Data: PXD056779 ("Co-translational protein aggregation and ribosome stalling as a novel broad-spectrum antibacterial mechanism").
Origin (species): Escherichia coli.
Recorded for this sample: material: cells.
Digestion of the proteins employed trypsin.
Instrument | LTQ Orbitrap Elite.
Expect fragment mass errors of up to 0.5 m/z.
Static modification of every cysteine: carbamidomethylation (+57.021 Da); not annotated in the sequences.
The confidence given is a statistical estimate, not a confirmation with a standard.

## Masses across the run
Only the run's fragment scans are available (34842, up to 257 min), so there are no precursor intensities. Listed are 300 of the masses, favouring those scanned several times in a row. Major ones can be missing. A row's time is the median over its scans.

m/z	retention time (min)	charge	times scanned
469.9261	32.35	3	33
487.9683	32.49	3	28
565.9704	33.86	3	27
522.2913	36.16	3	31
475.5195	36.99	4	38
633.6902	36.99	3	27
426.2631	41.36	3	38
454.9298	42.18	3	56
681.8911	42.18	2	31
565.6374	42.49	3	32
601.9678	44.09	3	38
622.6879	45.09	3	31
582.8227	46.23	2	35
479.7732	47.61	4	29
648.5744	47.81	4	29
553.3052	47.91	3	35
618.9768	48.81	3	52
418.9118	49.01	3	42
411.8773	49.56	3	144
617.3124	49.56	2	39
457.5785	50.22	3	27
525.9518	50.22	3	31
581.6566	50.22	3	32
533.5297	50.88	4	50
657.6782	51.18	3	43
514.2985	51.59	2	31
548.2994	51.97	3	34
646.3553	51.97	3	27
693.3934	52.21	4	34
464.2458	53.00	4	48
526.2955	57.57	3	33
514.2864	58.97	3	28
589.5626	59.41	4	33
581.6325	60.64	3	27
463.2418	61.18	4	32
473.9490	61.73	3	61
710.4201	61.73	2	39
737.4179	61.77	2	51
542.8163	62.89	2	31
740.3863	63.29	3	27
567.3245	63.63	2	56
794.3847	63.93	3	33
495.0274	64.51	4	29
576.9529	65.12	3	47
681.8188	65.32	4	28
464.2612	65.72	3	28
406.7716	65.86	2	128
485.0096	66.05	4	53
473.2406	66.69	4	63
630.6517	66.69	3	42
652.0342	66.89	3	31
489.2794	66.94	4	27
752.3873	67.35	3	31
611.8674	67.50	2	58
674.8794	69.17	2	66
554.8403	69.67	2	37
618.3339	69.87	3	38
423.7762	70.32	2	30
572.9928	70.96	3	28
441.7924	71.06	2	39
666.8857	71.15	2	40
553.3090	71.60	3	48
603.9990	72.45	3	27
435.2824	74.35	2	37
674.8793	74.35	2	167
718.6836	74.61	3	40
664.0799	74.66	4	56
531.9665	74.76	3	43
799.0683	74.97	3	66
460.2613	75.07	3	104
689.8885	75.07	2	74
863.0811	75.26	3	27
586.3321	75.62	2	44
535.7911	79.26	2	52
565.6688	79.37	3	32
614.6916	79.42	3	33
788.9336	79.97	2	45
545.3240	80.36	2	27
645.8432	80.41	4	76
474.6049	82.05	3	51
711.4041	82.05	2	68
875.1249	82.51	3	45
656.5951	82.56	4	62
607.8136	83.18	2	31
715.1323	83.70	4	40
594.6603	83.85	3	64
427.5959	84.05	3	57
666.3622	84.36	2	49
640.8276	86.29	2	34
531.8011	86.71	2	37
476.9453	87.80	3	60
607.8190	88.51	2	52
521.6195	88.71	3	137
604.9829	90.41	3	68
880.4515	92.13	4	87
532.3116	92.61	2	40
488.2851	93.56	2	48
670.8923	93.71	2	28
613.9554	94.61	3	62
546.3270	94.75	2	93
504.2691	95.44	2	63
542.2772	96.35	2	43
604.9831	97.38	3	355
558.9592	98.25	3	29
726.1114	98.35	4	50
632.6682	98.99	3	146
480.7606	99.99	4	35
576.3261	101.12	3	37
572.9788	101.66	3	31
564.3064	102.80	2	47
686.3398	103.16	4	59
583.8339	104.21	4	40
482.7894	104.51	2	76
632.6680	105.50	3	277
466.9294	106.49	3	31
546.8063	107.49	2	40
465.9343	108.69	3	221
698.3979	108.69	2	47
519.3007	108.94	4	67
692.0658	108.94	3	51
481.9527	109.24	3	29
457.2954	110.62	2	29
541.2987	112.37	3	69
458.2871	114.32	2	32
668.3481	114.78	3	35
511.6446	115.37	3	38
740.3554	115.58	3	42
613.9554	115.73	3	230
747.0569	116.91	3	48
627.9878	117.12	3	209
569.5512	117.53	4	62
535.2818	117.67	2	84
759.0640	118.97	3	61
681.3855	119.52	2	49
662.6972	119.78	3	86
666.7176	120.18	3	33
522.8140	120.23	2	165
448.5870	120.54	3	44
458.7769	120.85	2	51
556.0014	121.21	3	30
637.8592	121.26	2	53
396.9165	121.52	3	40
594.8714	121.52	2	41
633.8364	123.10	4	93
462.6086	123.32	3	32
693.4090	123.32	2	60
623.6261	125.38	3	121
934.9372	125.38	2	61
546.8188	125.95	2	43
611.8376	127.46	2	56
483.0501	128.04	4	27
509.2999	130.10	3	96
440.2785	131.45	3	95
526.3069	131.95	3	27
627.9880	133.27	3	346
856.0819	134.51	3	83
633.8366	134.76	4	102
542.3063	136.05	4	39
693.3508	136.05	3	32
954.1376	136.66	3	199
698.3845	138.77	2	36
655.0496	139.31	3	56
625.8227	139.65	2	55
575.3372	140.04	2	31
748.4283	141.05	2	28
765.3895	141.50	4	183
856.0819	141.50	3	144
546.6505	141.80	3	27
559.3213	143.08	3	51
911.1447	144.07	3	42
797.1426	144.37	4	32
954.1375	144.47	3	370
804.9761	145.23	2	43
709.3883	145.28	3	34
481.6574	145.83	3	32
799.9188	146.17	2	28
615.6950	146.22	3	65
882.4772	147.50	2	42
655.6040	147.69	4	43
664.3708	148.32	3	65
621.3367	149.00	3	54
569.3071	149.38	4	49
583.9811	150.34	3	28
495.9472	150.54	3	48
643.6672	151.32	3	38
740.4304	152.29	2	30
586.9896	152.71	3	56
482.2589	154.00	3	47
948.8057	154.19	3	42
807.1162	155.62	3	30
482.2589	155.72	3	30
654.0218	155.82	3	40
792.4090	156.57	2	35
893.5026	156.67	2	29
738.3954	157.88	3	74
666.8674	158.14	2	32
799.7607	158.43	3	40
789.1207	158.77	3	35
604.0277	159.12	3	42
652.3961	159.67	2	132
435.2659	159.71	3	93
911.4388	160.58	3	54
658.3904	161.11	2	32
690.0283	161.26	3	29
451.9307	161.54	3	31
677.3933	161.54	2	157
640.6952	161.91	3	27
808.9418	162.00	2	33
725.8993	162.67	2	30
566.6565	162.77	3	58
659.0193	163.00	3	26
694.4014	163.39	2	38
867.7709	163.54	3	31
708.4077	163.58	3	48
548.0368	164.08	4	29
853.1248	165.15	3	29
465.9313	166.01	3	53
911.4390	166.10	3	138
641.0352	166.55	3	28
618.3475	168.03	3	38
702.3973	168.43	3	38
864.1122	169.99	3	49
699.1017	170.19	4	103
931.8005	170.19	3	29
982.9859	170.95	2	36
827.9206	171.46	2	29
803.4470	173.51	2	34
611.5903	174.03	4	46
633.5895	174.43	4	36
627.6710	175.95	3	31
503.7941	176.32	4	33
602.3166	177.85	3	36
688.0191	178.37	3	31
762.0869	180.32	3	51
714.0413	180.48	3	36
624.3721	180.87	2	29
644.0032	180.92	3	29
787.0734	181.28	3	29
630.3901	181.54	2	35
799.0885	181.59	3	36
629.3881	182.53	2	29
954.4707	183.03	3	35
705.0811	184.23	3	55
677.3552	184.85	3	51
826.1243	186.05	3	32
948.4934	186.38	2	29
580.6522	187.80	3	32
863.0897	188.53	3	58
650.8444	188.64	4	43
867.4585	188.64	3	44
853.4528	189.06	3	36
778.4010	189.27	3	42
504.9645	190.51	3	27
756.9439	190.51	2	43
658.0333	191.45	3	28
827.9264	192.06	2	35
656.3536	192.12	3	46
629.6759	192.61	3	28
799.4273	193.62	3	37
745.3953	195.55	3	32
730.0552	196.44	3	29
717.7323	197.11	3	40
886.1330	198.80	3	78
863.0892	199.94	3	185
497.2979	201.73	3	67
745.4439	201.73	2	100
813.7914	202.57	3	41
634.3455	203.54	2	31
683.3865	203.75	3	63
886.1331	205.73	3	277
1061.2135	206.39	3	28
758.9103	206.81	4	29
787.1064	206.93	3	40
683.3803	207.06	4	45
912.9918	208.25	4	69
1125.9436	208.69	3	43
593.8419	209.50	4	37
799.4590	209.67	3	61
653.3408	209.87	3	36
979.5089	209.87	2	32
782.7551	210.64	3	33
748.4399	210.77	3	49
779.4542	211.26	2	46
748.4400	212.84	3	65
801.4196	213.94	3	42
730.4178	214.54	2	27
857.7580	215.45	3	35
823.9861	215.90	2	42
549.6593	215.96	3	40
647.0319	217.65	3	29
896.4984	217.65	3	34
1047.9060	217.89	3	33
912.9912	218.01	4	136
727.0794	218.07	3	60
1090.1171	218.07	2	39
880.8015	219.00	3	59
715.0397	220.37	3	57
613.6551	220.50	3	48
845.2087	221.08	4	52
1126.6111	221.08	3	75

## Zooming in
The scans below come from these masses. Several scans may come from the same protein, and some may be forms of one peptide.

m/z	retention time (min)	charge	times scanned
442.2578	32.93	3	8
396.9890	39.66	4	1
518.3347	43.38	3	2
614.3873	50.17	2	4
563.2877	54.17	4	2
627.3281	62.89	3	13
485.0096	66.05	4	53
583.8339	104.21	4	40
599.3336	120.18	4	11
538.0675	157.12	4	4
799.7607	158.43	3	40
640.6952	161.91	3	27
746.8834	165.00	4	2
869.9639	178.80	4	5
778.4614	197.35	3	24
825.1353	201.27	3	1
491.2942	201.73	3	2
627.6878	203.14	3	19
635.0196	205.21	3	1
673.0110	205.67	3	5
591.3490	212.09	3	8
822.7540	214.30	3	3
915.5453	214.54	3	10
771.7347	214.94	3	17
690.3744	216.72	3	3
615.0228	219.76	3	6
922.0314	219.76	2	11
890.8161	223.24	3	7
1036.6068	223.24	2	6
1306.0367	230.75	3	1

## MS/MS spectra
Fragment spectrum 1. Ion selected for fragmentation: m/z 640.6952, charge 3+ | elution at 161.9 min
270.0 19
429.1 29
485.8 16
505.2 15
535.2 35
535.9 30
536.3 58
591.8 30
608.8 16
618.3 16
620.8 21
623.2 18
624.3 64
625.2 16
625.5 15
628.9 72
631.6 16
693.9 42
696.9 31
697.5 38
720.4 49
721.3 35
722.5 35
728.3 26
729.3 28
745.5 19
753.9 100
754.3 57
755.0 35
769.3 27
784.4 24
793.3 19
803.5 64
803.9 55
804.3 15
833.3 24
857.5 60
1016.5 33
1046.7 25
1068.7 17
Proposed sequence: QWVNLPLVLHGASGLSTK
Reliability: 99%
From: D-tagatose-1,6-bisphosphate aldolase subunit GatY (gatY, Q8X4R2)
Labelled peaks: 429.1 y(9) 2+; 485.8 y(10) 2+; 505.2 y(5); 535.2 y(11) 2+; 536.3 y(16) 3+; 591.8 y(12) 2+; 620.8 b(11)-NH3 2+ or b(11)-H2O 2+; 623.2 b(5)-H2O; 631.6 y(13)-H2O 2+; 696.9 y(14) 2+; 720.4 y(8); 753.9 y(15) 2+; 784.4 b(15)-H2O 2+; 793.3 b(15) 2+; 803.5 y(16) 2+; 833.3 b(7)-H2O; 857.5 y(9); 1046.7 b(9)-NH3

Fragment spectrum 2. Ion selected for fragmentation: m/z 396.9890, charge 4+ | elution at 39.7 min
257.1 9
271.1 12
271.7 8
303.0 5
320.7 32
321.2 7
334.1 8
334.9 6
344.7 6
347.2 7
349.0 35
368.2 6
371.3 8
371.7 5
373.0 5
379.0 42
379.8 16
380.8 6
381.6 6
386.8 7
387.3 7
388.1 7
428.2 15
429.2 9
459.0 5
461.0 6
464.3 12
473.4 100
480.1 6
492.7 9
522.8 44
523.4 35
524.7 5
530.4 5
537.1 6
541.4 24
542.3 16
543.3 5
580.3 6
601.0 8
Proposed sequence: RTIGLVYRPGSPLR
Reliability: 99%
From: Hydrogen peroxide-inducible genes activator (oxyR, P0ACQ6)
Labelled peaks: 271.1 b(5) 2+ or y(2)-NH3; 320.7 b(8) 3+ or b(6) 2+; 349.0 y(9) 3+; 371.3 b(3); 428.2 b(4); 473.4 y(8) 2+; 522.8 y(9) 2+; 541.4 b(5); 601.0 b(11) 2+

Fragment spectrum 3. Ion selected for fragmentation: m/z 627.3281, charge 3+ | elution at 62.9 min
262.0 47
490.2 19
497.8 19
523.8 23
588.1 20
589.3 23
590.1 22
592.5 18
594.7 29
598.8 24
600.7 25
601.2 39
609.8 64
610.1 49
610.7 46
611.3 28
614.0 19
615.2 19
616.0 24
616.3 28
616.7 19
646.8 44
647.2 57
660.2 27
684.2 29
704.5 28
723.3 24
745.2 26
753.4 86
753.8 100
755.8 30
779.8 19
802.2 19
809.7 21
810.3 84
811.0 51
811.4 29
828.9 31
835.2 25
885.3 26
Proposed sequence: NM[+15.9949]INVALNN[+0.9840]GTLQHPVK
Reliability: 35%
Lower-ranked matches: NM[+15.9949]IN[+0.9840]VALNNGTLQHPVK (prob. 10%); NM[+15.9949]INVALNNGTLQ[+0.9840]HPVK (prob. 10%)
Too few site-determining ions to place the modification firmly.
From: Small ribosomal subunit protein uS5 (rpsE, P0A7W3), if the peptide is right
Labelled peaks (top candidate): 262.0 b(2); 497.8 y(9) 2+; 588.1 b(5); 647.2 y(12) 2+; 704.5 y(6)-NH3; 753.8 y(14) 2+; 810.3 y(15) 2+

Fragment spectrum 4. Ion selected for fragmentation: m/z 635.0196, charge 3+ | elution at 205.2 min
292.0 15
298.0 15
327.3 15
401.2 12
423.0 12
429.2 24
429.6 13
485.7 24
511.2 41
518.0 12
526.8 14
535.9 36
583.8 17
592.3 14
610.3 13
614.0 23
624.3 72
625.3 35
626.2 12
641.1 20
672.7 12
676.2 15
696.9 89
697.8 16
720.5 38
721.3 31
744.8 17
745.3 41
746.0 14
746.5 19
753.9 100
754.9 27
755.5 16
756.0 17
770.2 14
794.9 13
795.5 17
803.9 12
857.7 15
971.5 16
Against scan 1, this peptide measures about 17.03 Da lighter. Shared peaks include scan 1's y(8), y(9) 2+, y(10) 2+, y(14) 2+, y(15) 2+ and y(16) 2+.
Proposed sequence: [-17.0265]-QWVNLPLVLHGASGLSTK
Reliability: 99%
From: D-tagatose-1,6-bisphosphate aldolase subunit GatY (gatY, Q8X4R2)
Labelled peaks: 298.0 b(2); 429.2 y(9) 2+; 485.7 y(10) 2+; 511.2 b(4); 592.3 y(6) or b(10) 2+; 624.3 b(5); 625.3 b(5) iso1; 696.9 y(14) 2+; 720.5 y(8); 753.9 y(15) 2+; 803.9 y(16) 2+

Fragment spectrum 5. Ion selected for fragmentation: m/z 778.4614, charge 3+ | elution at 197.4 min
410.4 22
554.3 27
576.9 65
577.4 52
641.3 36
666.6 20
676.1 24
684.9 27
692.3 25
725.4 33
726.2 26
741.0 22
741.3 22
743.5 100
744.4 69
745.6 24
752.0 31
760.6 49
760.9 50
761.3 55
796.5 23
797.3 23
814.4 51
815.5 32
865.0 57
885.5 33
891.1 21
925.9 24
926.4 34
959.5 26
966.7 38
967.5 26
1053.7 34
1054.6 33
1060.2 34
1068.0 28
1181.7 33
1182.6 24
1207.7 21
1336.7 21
Proposed sequence: AQVALAWLLSKPGIAAPIIGTSR
Reliability: 99%
From: 1-deoxyxylulose-5-phosphate synthase YajO (yajO, P77735)
Labelled peaks: 554.3 b(6); 576.9 y(12) 2+; 641.3 y(13) 2+; 684.9 y(14) 2+; 725.4 b(14) 2+; 741.0 y(15) 2+; 743.5 y(7); 760.9 b(15) 2+; 796.5 y(8)-H2O or b(16) 2+; 814.4 y(8); 815.5 y(8) iso1; 885.5 y(9); 926.4 y(18) 2+; 966.7 b(9); 1053.7 b(10); 1068.0 y(21) 2+; 1181.7 b(11); 1182.6 b(11) iso1

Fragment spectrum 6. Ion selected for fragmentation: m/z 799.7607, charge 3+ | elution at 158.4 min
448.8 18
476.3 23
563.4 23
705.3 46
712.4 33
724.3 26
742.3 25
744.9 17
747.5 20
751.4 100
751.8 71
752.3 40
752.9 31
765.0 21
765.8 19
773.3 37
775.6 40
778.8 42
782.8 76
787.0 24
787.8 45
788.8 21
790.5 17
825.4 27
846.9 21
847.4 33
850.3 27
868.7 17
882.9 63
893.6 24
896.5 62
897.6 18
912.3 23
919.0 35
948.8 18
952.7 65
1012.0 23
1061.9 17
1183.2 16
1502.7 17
Proposed sequence: LAFFRDAPAPWQATPPGGAVSLK
Reliability: 55%
From: Uncharacterized protein (Z0962, Q8X3W9), if the peptide is right
Labelled peaks: 563.4 y(12) 2+; 705.3 y(14) 2+; 787.0 b(14) 2+; 825.4 y(9); 912.3 b(17) 2+

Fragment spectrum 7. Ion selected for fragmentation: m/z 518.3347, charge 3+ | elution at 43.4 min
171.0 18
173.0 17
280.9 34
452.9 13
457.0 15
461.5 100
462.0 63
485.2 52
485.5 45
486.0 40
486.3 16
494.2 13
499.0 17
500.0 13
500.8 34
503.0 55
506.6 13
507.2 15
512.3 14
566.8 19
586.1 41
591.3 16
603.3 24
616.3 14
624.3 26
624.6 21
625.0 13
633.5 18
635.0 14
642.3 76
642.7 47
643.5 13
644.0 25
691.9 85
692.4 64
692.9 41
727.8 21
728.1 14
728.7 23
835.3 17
Proposed sequence: VAVIKAVRGATGLGLK
Reliability: 90%
From: Large ribosomal subunit protein bL12 (rplL, P0A7K4)
Labelled peaks: 171.0 b(2); 462.0 y(14) 3+; 485.5 y(15) 3+; 512.3 precursor-H2O 3+; 586.1 y(12) 2+; 633.5 y(13)-H2O 2+; 642.3 y(13) 2+; 691.9 y(14) 2+; 727.8 y(15) 2+

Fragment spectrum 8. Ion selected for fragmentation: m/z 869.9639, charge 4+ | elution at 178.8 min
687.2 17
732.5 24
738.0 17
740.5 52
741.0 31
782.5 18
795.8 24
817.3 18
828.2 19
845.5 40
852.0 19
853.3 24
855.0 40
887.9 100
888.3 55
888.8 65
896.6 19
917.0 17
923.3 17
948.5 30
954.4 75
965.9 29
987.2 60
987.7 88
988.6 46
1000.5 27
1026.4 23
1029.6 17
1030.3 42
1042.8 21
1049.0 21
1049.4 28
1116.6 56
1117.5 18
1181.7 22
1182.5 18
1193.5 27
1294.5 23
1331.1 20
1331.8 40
Proposed sequence: FGQGQVSLPGGCTIGARPVDLHISGLEQLGATIK
Reliability: 60%
From: UDP-N-acetylglucosamine 1-carboxyvinyltransferase (murA, Q8X9J9), if the peptide is right
Labelled peaks: 740.5 y(14) 2+; 817.3 b(8) or y(23) 3+; 954.4 y(28) 3+ or b(10)-NH3; 987.2 y(29) 3+; 1000.5 a(11) or y(19)-H2O 2+; 1029.6 y(10); 1116.6 y(11); 1117.5 y(11) iso1; 1331.1 y(26) 2+

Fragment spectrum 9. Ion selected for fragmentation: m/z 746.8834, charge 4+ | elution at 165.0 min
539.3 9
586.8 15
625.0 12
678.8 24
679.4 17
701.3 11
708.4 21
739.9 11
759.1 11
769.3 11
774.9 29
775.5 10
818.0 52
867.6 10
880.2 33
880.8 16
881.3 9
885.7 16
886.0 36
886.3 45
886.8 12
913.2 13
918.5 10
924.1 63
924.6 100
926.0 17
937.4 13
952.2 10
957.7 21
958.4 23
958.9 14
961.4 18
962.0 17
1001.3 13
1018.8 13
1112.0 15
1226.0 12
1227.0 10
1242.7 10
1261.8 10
Proposed sequence: SQIEM[+15.9949]PIDDNVVLNKGDVLQVSGDARR
Reliability: 90%
From: Putative transport protein YbjL (ybjL, P60871)
Labelled peaks: 701.3 y(13) 2+; 885.7 b(16) 2+; 886.3 y(24) 3+; 924.1 y(25) 3+

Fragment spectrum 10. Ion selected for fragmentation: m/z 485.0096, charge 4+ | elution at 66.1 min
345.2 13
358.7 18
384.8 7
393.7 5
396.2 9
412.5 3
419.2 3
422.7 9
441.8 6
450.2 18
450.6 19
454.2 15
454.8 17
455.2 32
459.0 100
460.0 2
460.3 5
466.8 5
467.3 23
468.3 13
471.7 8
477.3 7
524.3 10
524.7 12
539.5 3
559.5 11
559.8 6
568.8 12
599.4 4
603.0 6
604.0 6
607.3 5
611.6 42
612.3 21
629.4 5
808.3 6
Proposed sequence: unknown

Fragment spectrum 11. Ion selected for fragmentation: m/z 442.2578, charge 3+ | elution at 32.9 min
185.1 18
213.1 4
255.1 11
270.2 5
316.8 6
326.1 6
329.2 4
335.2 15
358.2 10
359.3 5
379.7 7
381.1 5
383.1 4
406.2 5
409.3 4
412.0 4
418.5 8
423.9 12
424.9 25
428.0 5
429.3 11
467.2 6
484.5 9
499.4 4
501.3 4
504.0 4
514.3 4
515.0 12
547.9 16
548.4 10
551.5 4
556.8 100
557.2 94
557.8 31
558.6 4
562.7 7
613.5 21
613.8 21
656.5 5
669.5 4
Proposed sequence: [-17.0265]-QVITNLLSNALR
Reliability: 90%
From: Sensor protein TorS (torS, P58356)
Labelled peaks: 501.3 y(9) 2+

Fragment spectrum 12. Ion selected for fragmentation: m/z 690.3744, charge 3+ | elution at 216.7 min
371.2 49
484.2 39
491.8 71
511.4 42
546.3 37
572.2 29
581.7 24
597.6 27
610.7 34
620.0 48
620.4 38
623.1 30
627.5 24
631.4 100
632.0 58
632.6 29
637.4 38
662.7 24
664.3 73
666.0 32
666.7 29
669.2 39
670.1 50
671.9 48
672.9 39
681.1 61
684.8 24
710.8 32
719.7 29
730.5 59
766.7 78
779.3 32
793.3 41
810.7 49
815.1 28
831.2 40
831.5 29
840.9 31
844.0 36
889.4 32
Proposed sequence: ADLYDKVSQAFTVFLPVR
Reliability: 90%
From: GMP synthase [glutamine-hydrolyzing] (guaA, P64295)
Labelled peaks: 371.2 y(3); 484.2 y(4); 546.3 b(10) 2+; 620.0 b(11) 2+; 631.4 y(5); 666.7 y(17) 3+; 670.1 b(12) 2+; 719.7 b(13) 2+; 730.5 y(6); 793.3 b(14) 2+; 831.5 y(7)

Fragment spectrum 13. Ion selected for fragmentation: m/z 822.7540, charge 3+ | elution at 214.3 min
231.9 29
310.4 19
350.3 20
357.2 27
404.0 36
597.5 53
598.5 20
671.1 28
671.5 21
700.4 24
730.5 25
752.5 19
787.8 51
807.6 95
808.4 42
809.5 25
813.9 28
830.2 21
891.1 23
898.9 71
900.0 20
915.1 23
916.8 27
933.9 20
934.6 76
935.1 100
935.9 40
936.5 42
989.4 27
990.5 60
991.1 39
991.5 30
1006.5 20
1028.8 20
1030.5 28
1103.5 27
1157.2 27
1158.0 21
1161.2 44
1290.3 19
Proposed sequence: NGENALAFYSHYYQ[+0.9840]PLPLVLR
Reliability: 75%
Lower-ranked matches: N[+0.9840]GENALAFYSHYYQPLPLVLR (prob. 10%)
Too few site-determining ions to place the modification firmly.
From: Bifunctional aspartokinase/homoserine dehydrogenase 1 (thrA, P00561)
Labelled peaks (top candidate): 597.5 y(5); 598.5 y(5) iso1; 700.4 y(11) 2+; 807.6 y(7); 808.4 y(7) iso1; 898.9 y(14) 2+; 934.6 y(15) 2+; 936.5 y(8); 991.1 y(16) 2+

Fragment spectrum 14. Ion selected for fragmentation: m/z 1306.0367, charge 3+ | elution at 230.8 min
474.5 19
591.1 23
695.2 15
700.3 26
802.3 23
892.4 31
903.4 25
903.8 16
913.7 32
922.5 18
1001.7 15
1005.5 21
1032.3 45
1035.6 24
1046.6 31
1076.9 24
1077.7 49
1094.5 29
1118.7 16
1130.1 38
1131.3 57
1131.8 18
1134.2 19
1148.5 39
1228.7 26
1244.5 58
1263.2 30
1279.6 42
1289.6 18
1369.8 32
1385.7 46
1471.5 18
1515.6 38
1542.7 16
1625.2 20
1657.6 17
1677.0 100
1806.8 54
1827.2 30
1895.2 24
Proposed sequence: [-17.0265]-QVYLNVGNFLLGVAALGLDAVPIEGFDAAILDAEFGLK
Reliability: 90%
From: Oxygen-insensitive NAD(P)H nitroreductase (nfsB, P38489)
Labelled peaks: 700.3 b(6); 892.4 y(8); 903.4 y(17) 2+; 913.7 b(18) 2+; 1005.5 y(9); 1131.3 y(22) 2+ or b(10); 1244.5 b(11); 1385.7 b(27) 2+; 1471.5 b(14); 1542.7 b(15)

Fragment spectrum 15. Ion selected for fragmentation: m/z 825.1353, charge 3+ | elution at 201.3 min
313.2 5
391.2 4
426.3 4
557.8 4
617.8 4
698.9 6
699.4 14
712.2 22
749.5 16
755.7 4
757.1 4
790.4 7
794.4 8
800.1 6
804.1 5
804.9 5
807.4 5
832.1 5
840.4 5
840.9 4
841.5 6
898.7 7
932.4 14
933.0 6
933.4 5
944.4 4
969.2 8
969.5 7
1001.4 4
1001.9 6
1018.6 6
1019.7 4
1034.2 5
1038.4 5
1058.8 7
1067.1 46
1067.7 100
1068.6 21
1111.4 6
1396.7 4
Proposed sequence: VGALPTAALGILPSVIGQFHQQQK
Reliability: 90%
From: Uncharacterized HTH-type transcriptional regulator YdcI (ydcI, P77171)
Labelled peaks: 698.9 y(12) 2+; 712.2 y(20) 3+; 749.5 y(21) 3+; 755.7 y(13) 2+; 757.1 b(17)-H2O 2+; 794.4 b(9); 840.4 y(15) 2+; 932.4 y(17) 2+; 1018.6 y(19) 2+; 1067.1 y(20) 2+; 1396.7 y(12)

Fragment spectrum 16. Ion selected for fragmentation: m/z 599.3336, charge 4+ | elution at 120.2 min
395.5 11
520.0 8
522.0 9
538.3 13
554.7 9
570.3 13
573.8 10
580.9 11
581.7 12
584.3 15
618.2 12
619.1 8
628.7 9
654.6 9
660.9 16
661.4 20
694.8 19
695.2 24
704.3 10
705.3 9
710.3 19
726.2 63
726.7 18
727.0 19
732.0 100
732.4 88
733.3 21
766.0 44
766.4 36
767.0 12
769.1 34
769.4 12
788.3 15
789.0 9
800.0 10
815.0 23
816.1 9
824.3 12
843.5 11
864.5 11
Proposed sequence: VTITPHVAAITRPAEAVEYISR
Reliability: 99%
From: Glyoxylate/hydroxypyruvate reductase A (ghrA, Q8X9K1)
Labelled peaks: 538.3 y(4); 732.0 y(20) 3+; 766.0 y(21) 3+; 766.4 y(6); 788.3 y(14) 2+; 815.0 b(16) 2+ or y(15)-H2O 2+; 864.5 b(17) 2+ or y(16)-H2O 2+

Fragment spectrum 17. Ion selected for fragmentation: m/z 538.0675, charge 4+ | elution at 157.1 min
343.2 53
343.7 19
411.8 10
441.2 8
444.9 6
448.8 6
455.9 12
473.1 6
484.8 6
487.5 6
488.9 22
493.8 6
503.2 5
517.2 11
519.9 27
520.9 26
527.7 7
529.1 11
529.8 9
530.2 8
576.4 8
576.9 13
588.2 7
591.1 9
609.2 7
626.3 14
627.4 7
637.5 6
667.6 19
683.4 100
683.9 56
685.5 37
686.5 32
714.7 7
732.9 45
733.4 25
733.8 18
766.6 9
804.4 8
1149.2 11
Proposed sequence: RLGVASHFGLLVDVPTIGVAK
Reliability: 90%
From: Endonuclease V (nfi, P68741)
Labelled peaks: 343.2 y(7) 2+; 487.5 y(5); 519.9 b(10) 2+; 576.4 b(11) 2+; 588.2 y(6); 626.3 b(12) 2+; 683.4 b(13) 2+; 685.5 y(7); 732.9 b(14) 2+; 766.6 y(8)-H2O

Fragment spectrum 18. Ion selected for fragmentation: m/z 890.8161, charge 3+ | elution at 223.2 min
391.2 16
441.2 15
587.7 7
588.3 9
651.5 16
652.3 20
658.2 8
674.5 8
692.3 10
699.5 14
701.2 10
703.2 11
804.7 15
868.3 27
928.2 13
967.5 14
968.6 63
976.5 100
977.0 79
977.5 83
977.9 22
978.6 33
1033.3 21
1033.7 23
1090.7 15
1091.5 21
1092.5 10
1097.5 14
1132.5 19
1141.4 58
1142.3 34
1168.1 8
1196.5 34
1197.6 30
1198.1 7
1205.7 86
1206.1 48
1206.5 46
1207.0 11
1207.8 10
Proposed sequence: FLETDIPVFGICLGHQLLALASGAK
Reliability: 90%
From: Carbamoyl phosphate synthase small chain (carA, P0A6F2)
Labelled peaks: 588.3 b(5)-H2O; 651.5 y(19) 3+; 701.2 b(6)-H2O; 928.2 y(18) 2+; 976.5 y(19) 2+; 1033.3 y(20) 2+; 1090.7 y(21) 2+ or y(11)-H2O; 1091.5 a(10) or y(11)-NH3; 1141.4 y(22) 2+; 1205.7 y(23) 2+

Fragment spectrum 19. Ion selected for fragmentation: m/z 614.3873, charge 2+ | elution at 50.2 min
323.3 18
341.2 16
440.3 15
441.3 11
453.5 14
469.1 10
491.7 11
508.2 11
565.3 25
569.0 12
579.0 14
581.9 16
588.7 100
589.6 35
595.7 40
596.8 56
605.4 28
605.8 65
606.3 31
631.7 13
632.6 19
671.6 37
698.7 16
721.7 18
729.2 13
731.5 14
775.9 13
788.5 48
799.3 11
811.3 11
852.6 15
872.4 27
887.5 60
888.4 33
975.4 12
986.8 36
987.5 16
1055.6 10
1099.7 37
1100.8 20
Proposed sequence: KLVVGLEIGTAK
Reliability: 99%
From: Cell division protein FtsA (ftsA, P0ABH2)
Labelled peaks: 323.3 b(3)-H2O; 341.2 b(3); 440.3 b(4); 605.8 precursor-H2O 2+; 731.5 y(7); 788.5 y(8); 852.6 b(8); 887.5 y(9); 888.4 y(9) iso1; 986.8 y(10); 1099.7 y(11); 1100.8 y(11) iso1

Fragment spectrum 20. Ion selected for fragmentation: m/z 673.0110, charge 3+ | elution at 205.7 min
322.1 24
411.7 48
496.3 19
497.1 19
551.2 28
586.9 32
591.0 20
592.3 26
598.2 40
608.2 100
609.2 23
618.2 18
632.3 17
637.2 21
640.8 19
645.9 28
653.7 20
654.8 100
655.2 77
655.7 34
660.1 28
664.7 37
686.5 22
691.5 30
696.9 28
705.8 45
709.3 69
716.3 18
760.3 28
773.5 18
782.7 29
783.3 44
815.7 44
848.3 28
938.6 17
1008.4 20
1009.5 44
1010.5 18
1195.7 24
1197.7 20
Proposed sequence: KGDTLFYIAWITGNDFR
Reliability: 90%
From: Murein hydrolase activator NlpD (nlpD, P0ADA3)
Labelled peaks: 322.1 y(2); 411.7 y(7) 2+; 551.2 y(4); 598.2 b(10) 2+; 608.2 y(5); 609.2 y(5) iso1; 645.9 b(11)-H2O 2+; 654.8 b(11) 2+; 705.8 b(12) 2+; 709.3 y(6); 848.3 b(15) 2+; 1008.4 y(8); 1009.5 b(9); 1010.5 b(9) iso1; 1195.7 b(10)

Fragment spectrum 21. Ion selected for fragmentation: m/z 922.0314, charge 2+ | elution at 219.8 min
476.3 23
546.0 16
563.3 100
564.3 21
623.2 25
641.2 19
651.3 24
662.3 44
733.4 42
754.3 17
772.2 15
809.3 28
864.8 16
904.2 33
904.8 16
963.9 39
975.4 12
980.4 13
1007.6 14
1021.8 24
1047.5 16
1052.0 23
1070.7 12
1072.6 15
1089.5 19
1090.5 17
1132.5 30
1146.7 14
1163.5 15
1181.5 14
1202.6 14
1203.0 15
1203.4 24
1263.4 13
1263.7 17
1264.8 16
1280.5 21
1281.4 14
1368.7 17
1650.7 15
Proposed sequence: VLDVTLLNELAVSSLTR
Reliability: 90%
From: 7-cyano-7-deazaguanine synthase (queC, Q8XE52)
Labelled peaks: 476.3 y(4); 563.3 y(5); 564.3 y(5) iso1; 623.2 b(6)-H2O; 641.2 b(6); 662.3 y(6); 733.4 y(7); 754.3 b(7); 975.4 y(9); 980.4 b(9)-NH3; 1089.5 y(10); 1090.5 y(10) iso1; 1163.5 b(11)-H2O; 1181.5 b(11); 1202.6 y(11); 1263.7 b(12)-NH3; 1264.8 b(12)-NH3 iso1; 1280.5 b(12); 1281.4 b(12) iso1; 1650.7 b(16)-H2O

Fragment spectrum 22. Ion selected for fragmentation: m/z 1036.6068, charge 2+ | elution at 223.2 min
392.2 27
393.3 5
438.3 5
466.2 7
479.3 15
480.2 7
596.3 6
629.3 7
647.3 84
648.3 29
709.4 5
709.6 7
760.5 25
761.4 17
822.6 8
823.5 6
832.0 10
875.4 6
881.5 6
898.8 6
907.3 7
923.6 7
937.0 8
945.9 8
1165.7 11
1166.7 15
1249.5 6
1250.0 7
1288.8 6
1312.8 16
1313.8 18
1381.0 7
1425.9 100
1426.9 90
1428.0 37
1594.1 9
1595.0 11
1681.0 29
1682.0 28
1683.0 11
Proposed sequence: LSGKPLLLTELFLPASPLY
Reliability: 99%
From: Chorismate pyruvate-lyase (ubiC, Q8XEC3)
Labelled peaks: 392.2 y(3); 393.3 y(3) iso1; 466.2 b(5)-NH3; 479.3 y(4); 596.3 b(6); 629.3 y(6)-H2O; 647.3 y(6); 648.3 y(6) iso1; 709.6 b(7); 760.5 y(7); 822.6 b(8); 832.0 b(16)-H2O 2+; 923.6 b(9); 1165.7 b(11); 1312.8 b(12); 1425.9 b(13); 1426.9 b(13) iso1; 1594.1 b(15); 1595.0 b(15) iso1; 1681.0 b(16); 1682.0 b(16) iso1

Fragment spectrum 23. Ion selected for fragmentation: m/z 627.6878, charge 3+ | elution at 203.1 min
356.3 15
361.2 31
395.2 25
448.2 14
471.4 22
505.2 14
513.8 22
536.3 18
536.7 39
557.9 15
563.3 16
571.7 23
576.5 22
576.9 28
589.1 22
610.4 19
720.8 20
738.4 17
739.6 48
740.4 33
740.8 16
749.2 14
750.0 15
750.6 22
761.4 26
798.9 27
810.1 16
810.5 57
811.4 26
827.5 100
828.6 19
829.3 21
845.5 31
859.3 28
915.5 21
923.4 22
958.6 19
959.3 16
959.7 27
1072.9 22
Proposed sequence: NLGVGIGYALIAYQSTLK
Reliability: 99%
From: Adenylosuccinate lyase (purB, P0AB89)
Labelled peaks: 356.3 a(4); 361.2 y(3); 448.2 y(4); 536.7 b(11) 2+; 576.5 y(5); 720.8 y(13) 2+; 739.6 y(6); 761.4 b(15) 2+; 798.9 y(15) 2+; 810.5 y(7); 811.4 y(7) iso1; 827.5 y(16) 2+; 845.5 b(9); 923.4 y(8); 958.6 b(10)

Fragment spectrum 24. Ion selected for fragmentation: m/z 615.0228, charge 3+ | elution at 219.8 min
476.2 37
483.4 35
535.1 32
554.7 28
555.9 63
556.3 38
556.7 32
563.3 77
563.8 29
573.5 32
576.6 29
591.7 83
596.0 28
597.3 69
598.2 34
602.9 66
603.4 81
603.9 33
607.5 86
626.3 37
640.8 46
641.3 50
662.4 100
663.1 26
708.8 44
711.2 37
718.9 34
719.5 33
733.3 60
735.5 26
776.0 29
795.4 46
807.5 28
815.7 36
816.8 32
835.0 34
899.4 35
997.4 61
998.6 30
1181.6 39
The same neutral mass as scan 21, at another charge and at about the same time. Recurring here: that scan's b(6), b(11), y(4), y(5), y(6) and y(7).
Proposed sequence: VLDVTLLNELAVSSLTR
Reliability: 99%
From: 7-cyano-7-deazaguanine synthase (queC, Q8XE52)
Labelled peaks: 476.2 y(4); 555.9 b(10) 2+; 563.3 y(5); 591.7 b(11) 2+; 640.8 b(12) 2+; 641.3 b(6); 662.4 y(6); 708.8 y(13) 2+; 733.3 y(7); 835.0 b(16) 2+; 1181.6 b(11)

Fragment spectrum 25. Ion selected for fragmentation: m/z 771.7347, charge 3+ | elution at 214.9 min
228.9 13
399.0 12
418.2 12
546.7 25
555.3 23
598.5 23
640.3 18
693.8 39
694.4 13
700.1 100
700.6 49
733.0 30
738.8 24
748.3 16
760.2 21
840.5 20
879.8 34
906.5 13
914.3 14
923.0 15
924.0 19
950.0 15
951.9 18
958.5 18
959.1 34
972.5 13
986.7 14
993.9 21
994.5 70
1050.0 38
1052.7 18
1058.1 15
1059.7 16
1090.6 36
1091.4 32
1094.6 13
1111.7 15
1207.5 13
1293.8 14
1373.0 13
Proposed sequence: TPQAASPLASWLSYLENLHSK
Reliability: 99%
From: Dihydrofolate synthase/folylpolyglutamate synthase (folC, P08192)
Labelled peaks: 546.7 b(11)-H2O 2+; 598.5 y(5); 738.8 y(12) 2+; 748.3 b(8)-H2O; 840.5 y(7); 879.8 y(15) 2+; 906.5 b(17)-H2O 2+ or b(10)-H2O; 923.0 y(16) 2+; 958.5 y(17) 2+; 986.7 y(8)-NH3; 994.5 y(18) 2+; 1058.1 y(19) 2+; 1090.6 y(9)

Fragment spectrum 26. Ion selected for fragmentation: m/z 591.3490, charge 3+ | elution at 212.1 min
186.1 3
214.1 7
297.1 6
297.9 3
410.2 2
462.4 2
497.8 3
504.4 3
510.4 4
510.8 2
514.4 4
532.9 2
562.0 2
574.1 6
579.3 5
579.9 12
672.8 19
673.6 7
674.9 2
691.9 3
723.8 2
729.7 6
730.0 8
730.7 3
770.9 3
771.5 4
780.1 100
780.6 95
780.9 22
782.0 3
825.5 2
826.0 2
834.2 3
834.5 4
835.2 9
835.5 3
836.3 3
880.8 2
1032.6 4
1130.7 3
Proposed sequence: NVTIITVSSYIAHLLK
Reliability: 90%
From: Uncharacterized HTH-type transcriptional regulator YciT (yciT, P76034)
Labelled peaks: 186.1 a(2); 214.1 b(2); 297.1 b(3)-H2O; 410.2 b(4)-H2O; 510.4 y(4); 672.8 y(12) 2+; 729.7 y(13) 2+; 780.1 y(14) 2+; 1130.7 y(10)

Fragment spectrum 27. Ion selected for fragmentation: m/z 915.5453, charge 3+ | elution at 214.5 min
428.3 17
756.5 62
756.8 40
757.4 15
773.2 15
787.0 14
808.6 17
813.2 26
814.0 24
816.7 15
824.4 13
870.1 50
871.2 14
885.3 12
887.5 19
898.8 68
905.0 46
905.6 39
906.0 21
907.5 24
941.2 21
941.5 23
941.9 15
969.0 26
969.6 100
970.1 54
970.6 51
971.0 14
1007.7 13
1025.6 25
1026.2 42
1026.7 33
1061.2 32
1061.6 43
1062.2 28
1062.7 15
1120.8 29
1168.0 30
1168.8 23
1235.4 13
Proposed sequence: LLALGGVALGAAILPTPAFATLSTPRPR
Reliability: 90%
From: Peptidoglycan L,D-endopeptidase MepK (mepK, P0AB08)
Labelled peaks: 428.3 y(3); 756.5 y(14) 2+; 808.6 b(9); 813.2 y(15) 2+; 816.7 y(25) 3+; 905.0 y(17) 2+; 969.0 y(19) 2+; 1007.7 b(12); 1025.6 y(20) 2+; 1061.6 y(21) 2+; 1120.8 b(13); 1168.0 y(24) 2+

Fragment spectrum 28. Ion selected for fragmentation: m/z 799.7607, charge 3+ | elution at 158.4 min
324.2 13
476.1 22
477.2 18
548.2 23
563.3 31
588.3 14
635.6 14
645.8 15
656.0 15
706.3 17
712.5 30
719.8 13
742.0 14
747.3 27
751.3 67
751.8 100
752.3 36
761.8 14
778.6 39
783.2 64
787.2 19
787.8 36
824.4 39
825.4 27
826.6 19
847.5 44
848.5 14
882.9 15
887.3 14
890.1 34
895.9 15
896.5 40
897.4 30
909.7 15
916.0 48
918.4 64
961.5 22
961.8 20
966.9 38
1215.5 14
Proposed sequence: LAFFRDAPAPWQATPPGGAVSLK
Reliability: 90%
From: Uncharacterized protein (Z0962, Q8X3W9)
Labelled peaks: 563.3 y(12) 2+; 635.6 b(5); 787.2 b(14) 2+; 824.4 y(17) 2+; 918.4 b(8); 961.5 a(9)

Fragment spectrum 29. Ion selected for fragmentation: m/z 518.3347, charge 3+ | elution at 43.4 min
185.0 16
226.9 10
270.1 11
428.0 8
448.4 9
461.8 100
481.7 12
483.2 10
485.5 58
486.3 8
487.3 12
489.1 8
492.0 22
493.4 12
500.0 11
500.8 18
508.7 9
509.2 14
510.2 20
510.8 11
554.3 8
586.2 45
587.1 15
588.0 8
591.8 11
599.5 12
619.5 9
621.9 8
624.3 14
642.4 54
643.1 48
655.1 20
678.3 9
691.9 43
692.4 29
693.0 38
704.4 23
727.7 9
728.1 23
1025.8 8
The same precursor as scan 7 and at about the same time. Shared peaks include that scan's y(12) 2+, y(13) 2+, y(14) 2+, y(14) 3+, y(15) 2+ and y(15) 3+.
Proposed sequence: VAVIKAVRGATGLGLK
Reliability: 99%
From: Large ribosomal subunit protein bL12 (rplL, P0A7K4)
Labelled peaks: 270.1 b(3); 428.0 y(9)-H2O 2+; 461.8 y(14) 3+; 485.5 y(15) 3+; 487.3 y(5); 493.4 b(5)-H2O; 586.2 y(12) 2+; 642.4 y(13) 2+; 691.9 y(14) 2+; 704.4 b(15) 2+; 727.7 y(15) 2+

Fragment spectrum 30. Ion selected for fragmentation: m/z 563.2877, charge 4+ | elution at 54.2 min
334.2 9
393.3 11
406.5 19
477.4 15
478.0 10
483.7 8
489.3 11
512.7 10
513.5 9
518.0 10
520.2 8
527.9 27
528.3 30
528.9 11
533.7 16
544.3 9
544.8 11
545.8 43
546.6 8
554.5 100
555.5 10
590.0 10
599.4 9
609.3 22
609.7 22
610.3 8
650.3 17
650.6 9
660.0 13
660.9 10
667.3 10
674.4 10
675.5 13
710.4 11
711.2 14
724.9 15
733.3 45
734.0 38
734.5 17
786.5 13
Proposed sequence: KTWQLQFTYTASQPGTHQK
Reliability: 99%
From: Insertion element IS1 1 protein InsA (insA1, P0CF07) (or a close relative)
Labelled peaks: 393.3 b(6) 2+; 477.4 y(9) 2+; 527.9 y(10) 2+; 544.3 b(4); 609.3 y(11) 2+; 660.0 y(12) 2+; 667.3 y(6); 733.3 y(13) 2+

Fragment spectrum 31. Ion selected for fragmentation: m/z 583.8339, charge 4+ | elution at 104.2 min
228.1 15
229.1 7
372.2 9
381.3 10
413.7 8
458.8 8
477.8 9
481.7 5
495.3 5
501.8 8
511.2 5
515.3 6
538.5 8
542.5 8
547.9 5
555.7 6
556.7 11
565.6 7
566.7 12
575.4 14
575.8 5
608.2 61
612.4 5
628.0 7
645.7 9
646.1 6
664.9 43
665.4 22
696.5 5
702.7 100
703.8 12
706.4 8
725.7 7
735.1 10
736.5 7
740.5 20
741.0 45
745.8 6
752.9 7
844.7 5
Proposed sequence: INLGIGVYKDETGKTPVLTSVK
Reliability: 90%
From: Aspartate aminotransferase (aspC, P00509)
Labelled peaks: 228.1 b(2); 381.3 b(4)-NH3; 501.8 y(14) 3+; 511.2 b(5); 515.3 y(10) 2+; 608.2 y(17) 3+; 664.9 y(19) 3+; 702.7 y(20) 3+; 740.5 y(21) 3+

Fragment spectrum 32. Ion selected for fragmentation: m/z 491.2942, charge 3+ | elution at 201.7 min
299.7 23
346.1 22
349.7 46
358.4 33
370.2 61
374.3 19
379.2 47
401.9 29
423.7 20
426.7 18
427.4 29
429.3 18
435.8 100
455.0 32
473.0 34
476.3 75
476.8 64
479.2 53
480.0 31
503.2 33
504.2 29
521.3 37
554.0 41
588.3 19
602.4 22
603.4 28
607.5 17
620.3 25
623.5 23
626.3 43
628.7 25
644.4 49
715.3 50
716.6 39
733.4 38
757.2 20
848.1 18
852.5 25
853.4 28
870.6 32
Proposed sequence: MILGKTIAELNLR
Reliability: 90%
From: Tyrosine-protein kinase etk (etk, Q8XC28)
Labelled peaks: 358.4 y(6) 2+; 379.2 b(7) 2+; 479.2 b(9) 2+; 644.4 y(5) or b(6); 715.3 y(6)

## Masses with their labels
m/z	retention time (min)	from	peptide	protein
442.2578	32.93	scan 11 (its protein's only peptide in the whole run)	[-17.0265]-QVITNLLSNALR	torS (rests on one peptide)
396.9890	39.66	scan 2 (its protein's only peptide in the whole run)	RTIGLVYRPGSPLR	oxyR (rests on one peptide)
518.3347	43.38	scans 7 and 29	VAVIKAVRGATGLGLK	rplL
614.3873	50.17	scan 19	KLVVGLEIGTAK	ftsA
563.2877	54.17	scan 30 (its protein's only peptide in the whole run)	KTWQLQFTYTASQPGTHQK	insA1 (or a close relative) (rests on one peptide)
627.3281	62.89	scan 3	NM[+15.9949]INVALNN[+0.9840]GTLQHPVK (only a guess)	rpsE, if the peptide is right
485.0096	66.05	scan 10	unassigned	-
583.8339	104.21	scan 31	INLGIGVYKDETGKTPVLTSVK	aspC
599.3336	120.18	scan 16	VTITPHVAAITRPAEAVEYISR	ghrA
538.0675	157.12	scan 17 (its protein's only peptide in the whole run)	RLGVASHFGLLVDVPTIGVAK	nfi (rests on one peptide)
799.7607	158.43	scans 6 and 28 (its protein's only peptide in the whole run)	LAFFRDAPAPWQATPPGGAVSLK	Uncharacterized protein (Q8X3W9) (rests on one peptide)
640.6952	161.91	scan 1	QWVNLPLVLHGASGLSTK	gatY
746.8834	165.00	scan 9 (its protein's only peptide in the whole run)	SQIEM[+15.9949]PIDDNVVLNKGDVLQVSGDARR	ybjL (rests on one peptide)
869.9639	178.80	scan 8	FGQGQVSLPGGCTIGARPVDLHISGLEQLGATIK (uncertain)	murA, if the peptide is right
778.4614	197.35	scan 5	AQVALAWLLSKPGIAAPIIGTSR	yajO
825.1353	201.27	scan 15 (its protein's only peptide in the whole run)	VGALPTAALGILPSVIGQFHQQQK	ydcI (rests on one peptide)
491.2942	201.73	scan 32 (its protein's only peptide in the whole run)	MILGKTIAELNLR	etk (rests on one peptide)
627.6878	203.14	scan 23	NLGVGIGYALIAYQSTLK	purB
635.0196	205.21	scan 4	[-17.0265]-QWVNLPLVLHGASGLSTK	gatY
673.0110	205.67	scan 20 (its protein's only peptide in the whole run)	KGDTLFYIAWITGNDFR	nlpD (rests on one peptide)
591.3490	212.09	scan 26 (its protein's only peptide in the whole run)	NVTIITVSSYIAHLLK	yciT (rests on one peptide)
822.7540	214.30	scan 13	NGENALAFYSHYYQ[+0.9840]PLPLVLR (site uncertain)	thrA
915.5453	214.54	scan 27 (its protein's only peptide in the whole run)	LLALGGVALGAAILPTPAFATLSTPRPR	mepK (rests on one peptide)
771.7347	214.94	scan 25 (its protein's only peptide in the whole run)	TPQAASPLASWLSYLENLHSK	folC (rests on one peptide)
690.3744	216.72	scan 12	ADLYDKVSQAFTVFLPVR	guaA
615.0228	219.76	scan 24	VLDVTLLNELAVSSLTR	queC
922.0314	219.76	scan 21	VLDVTLLNELAVSSLTR	queC
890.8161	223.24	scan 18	FLETDIPVFGICLGHQLLALASGAK	carA
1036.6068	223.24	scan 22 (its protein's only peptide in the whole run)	LSGKPLLLTELFLPASPLY	ubiC (rests on one peptide)
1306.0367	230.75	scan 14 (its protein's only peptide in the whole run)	[-17.0265]-QVYLNVGNFLLGVAALGLDAVPIEGFDAAILDAEFGLK	nfsB (rests on one peptide)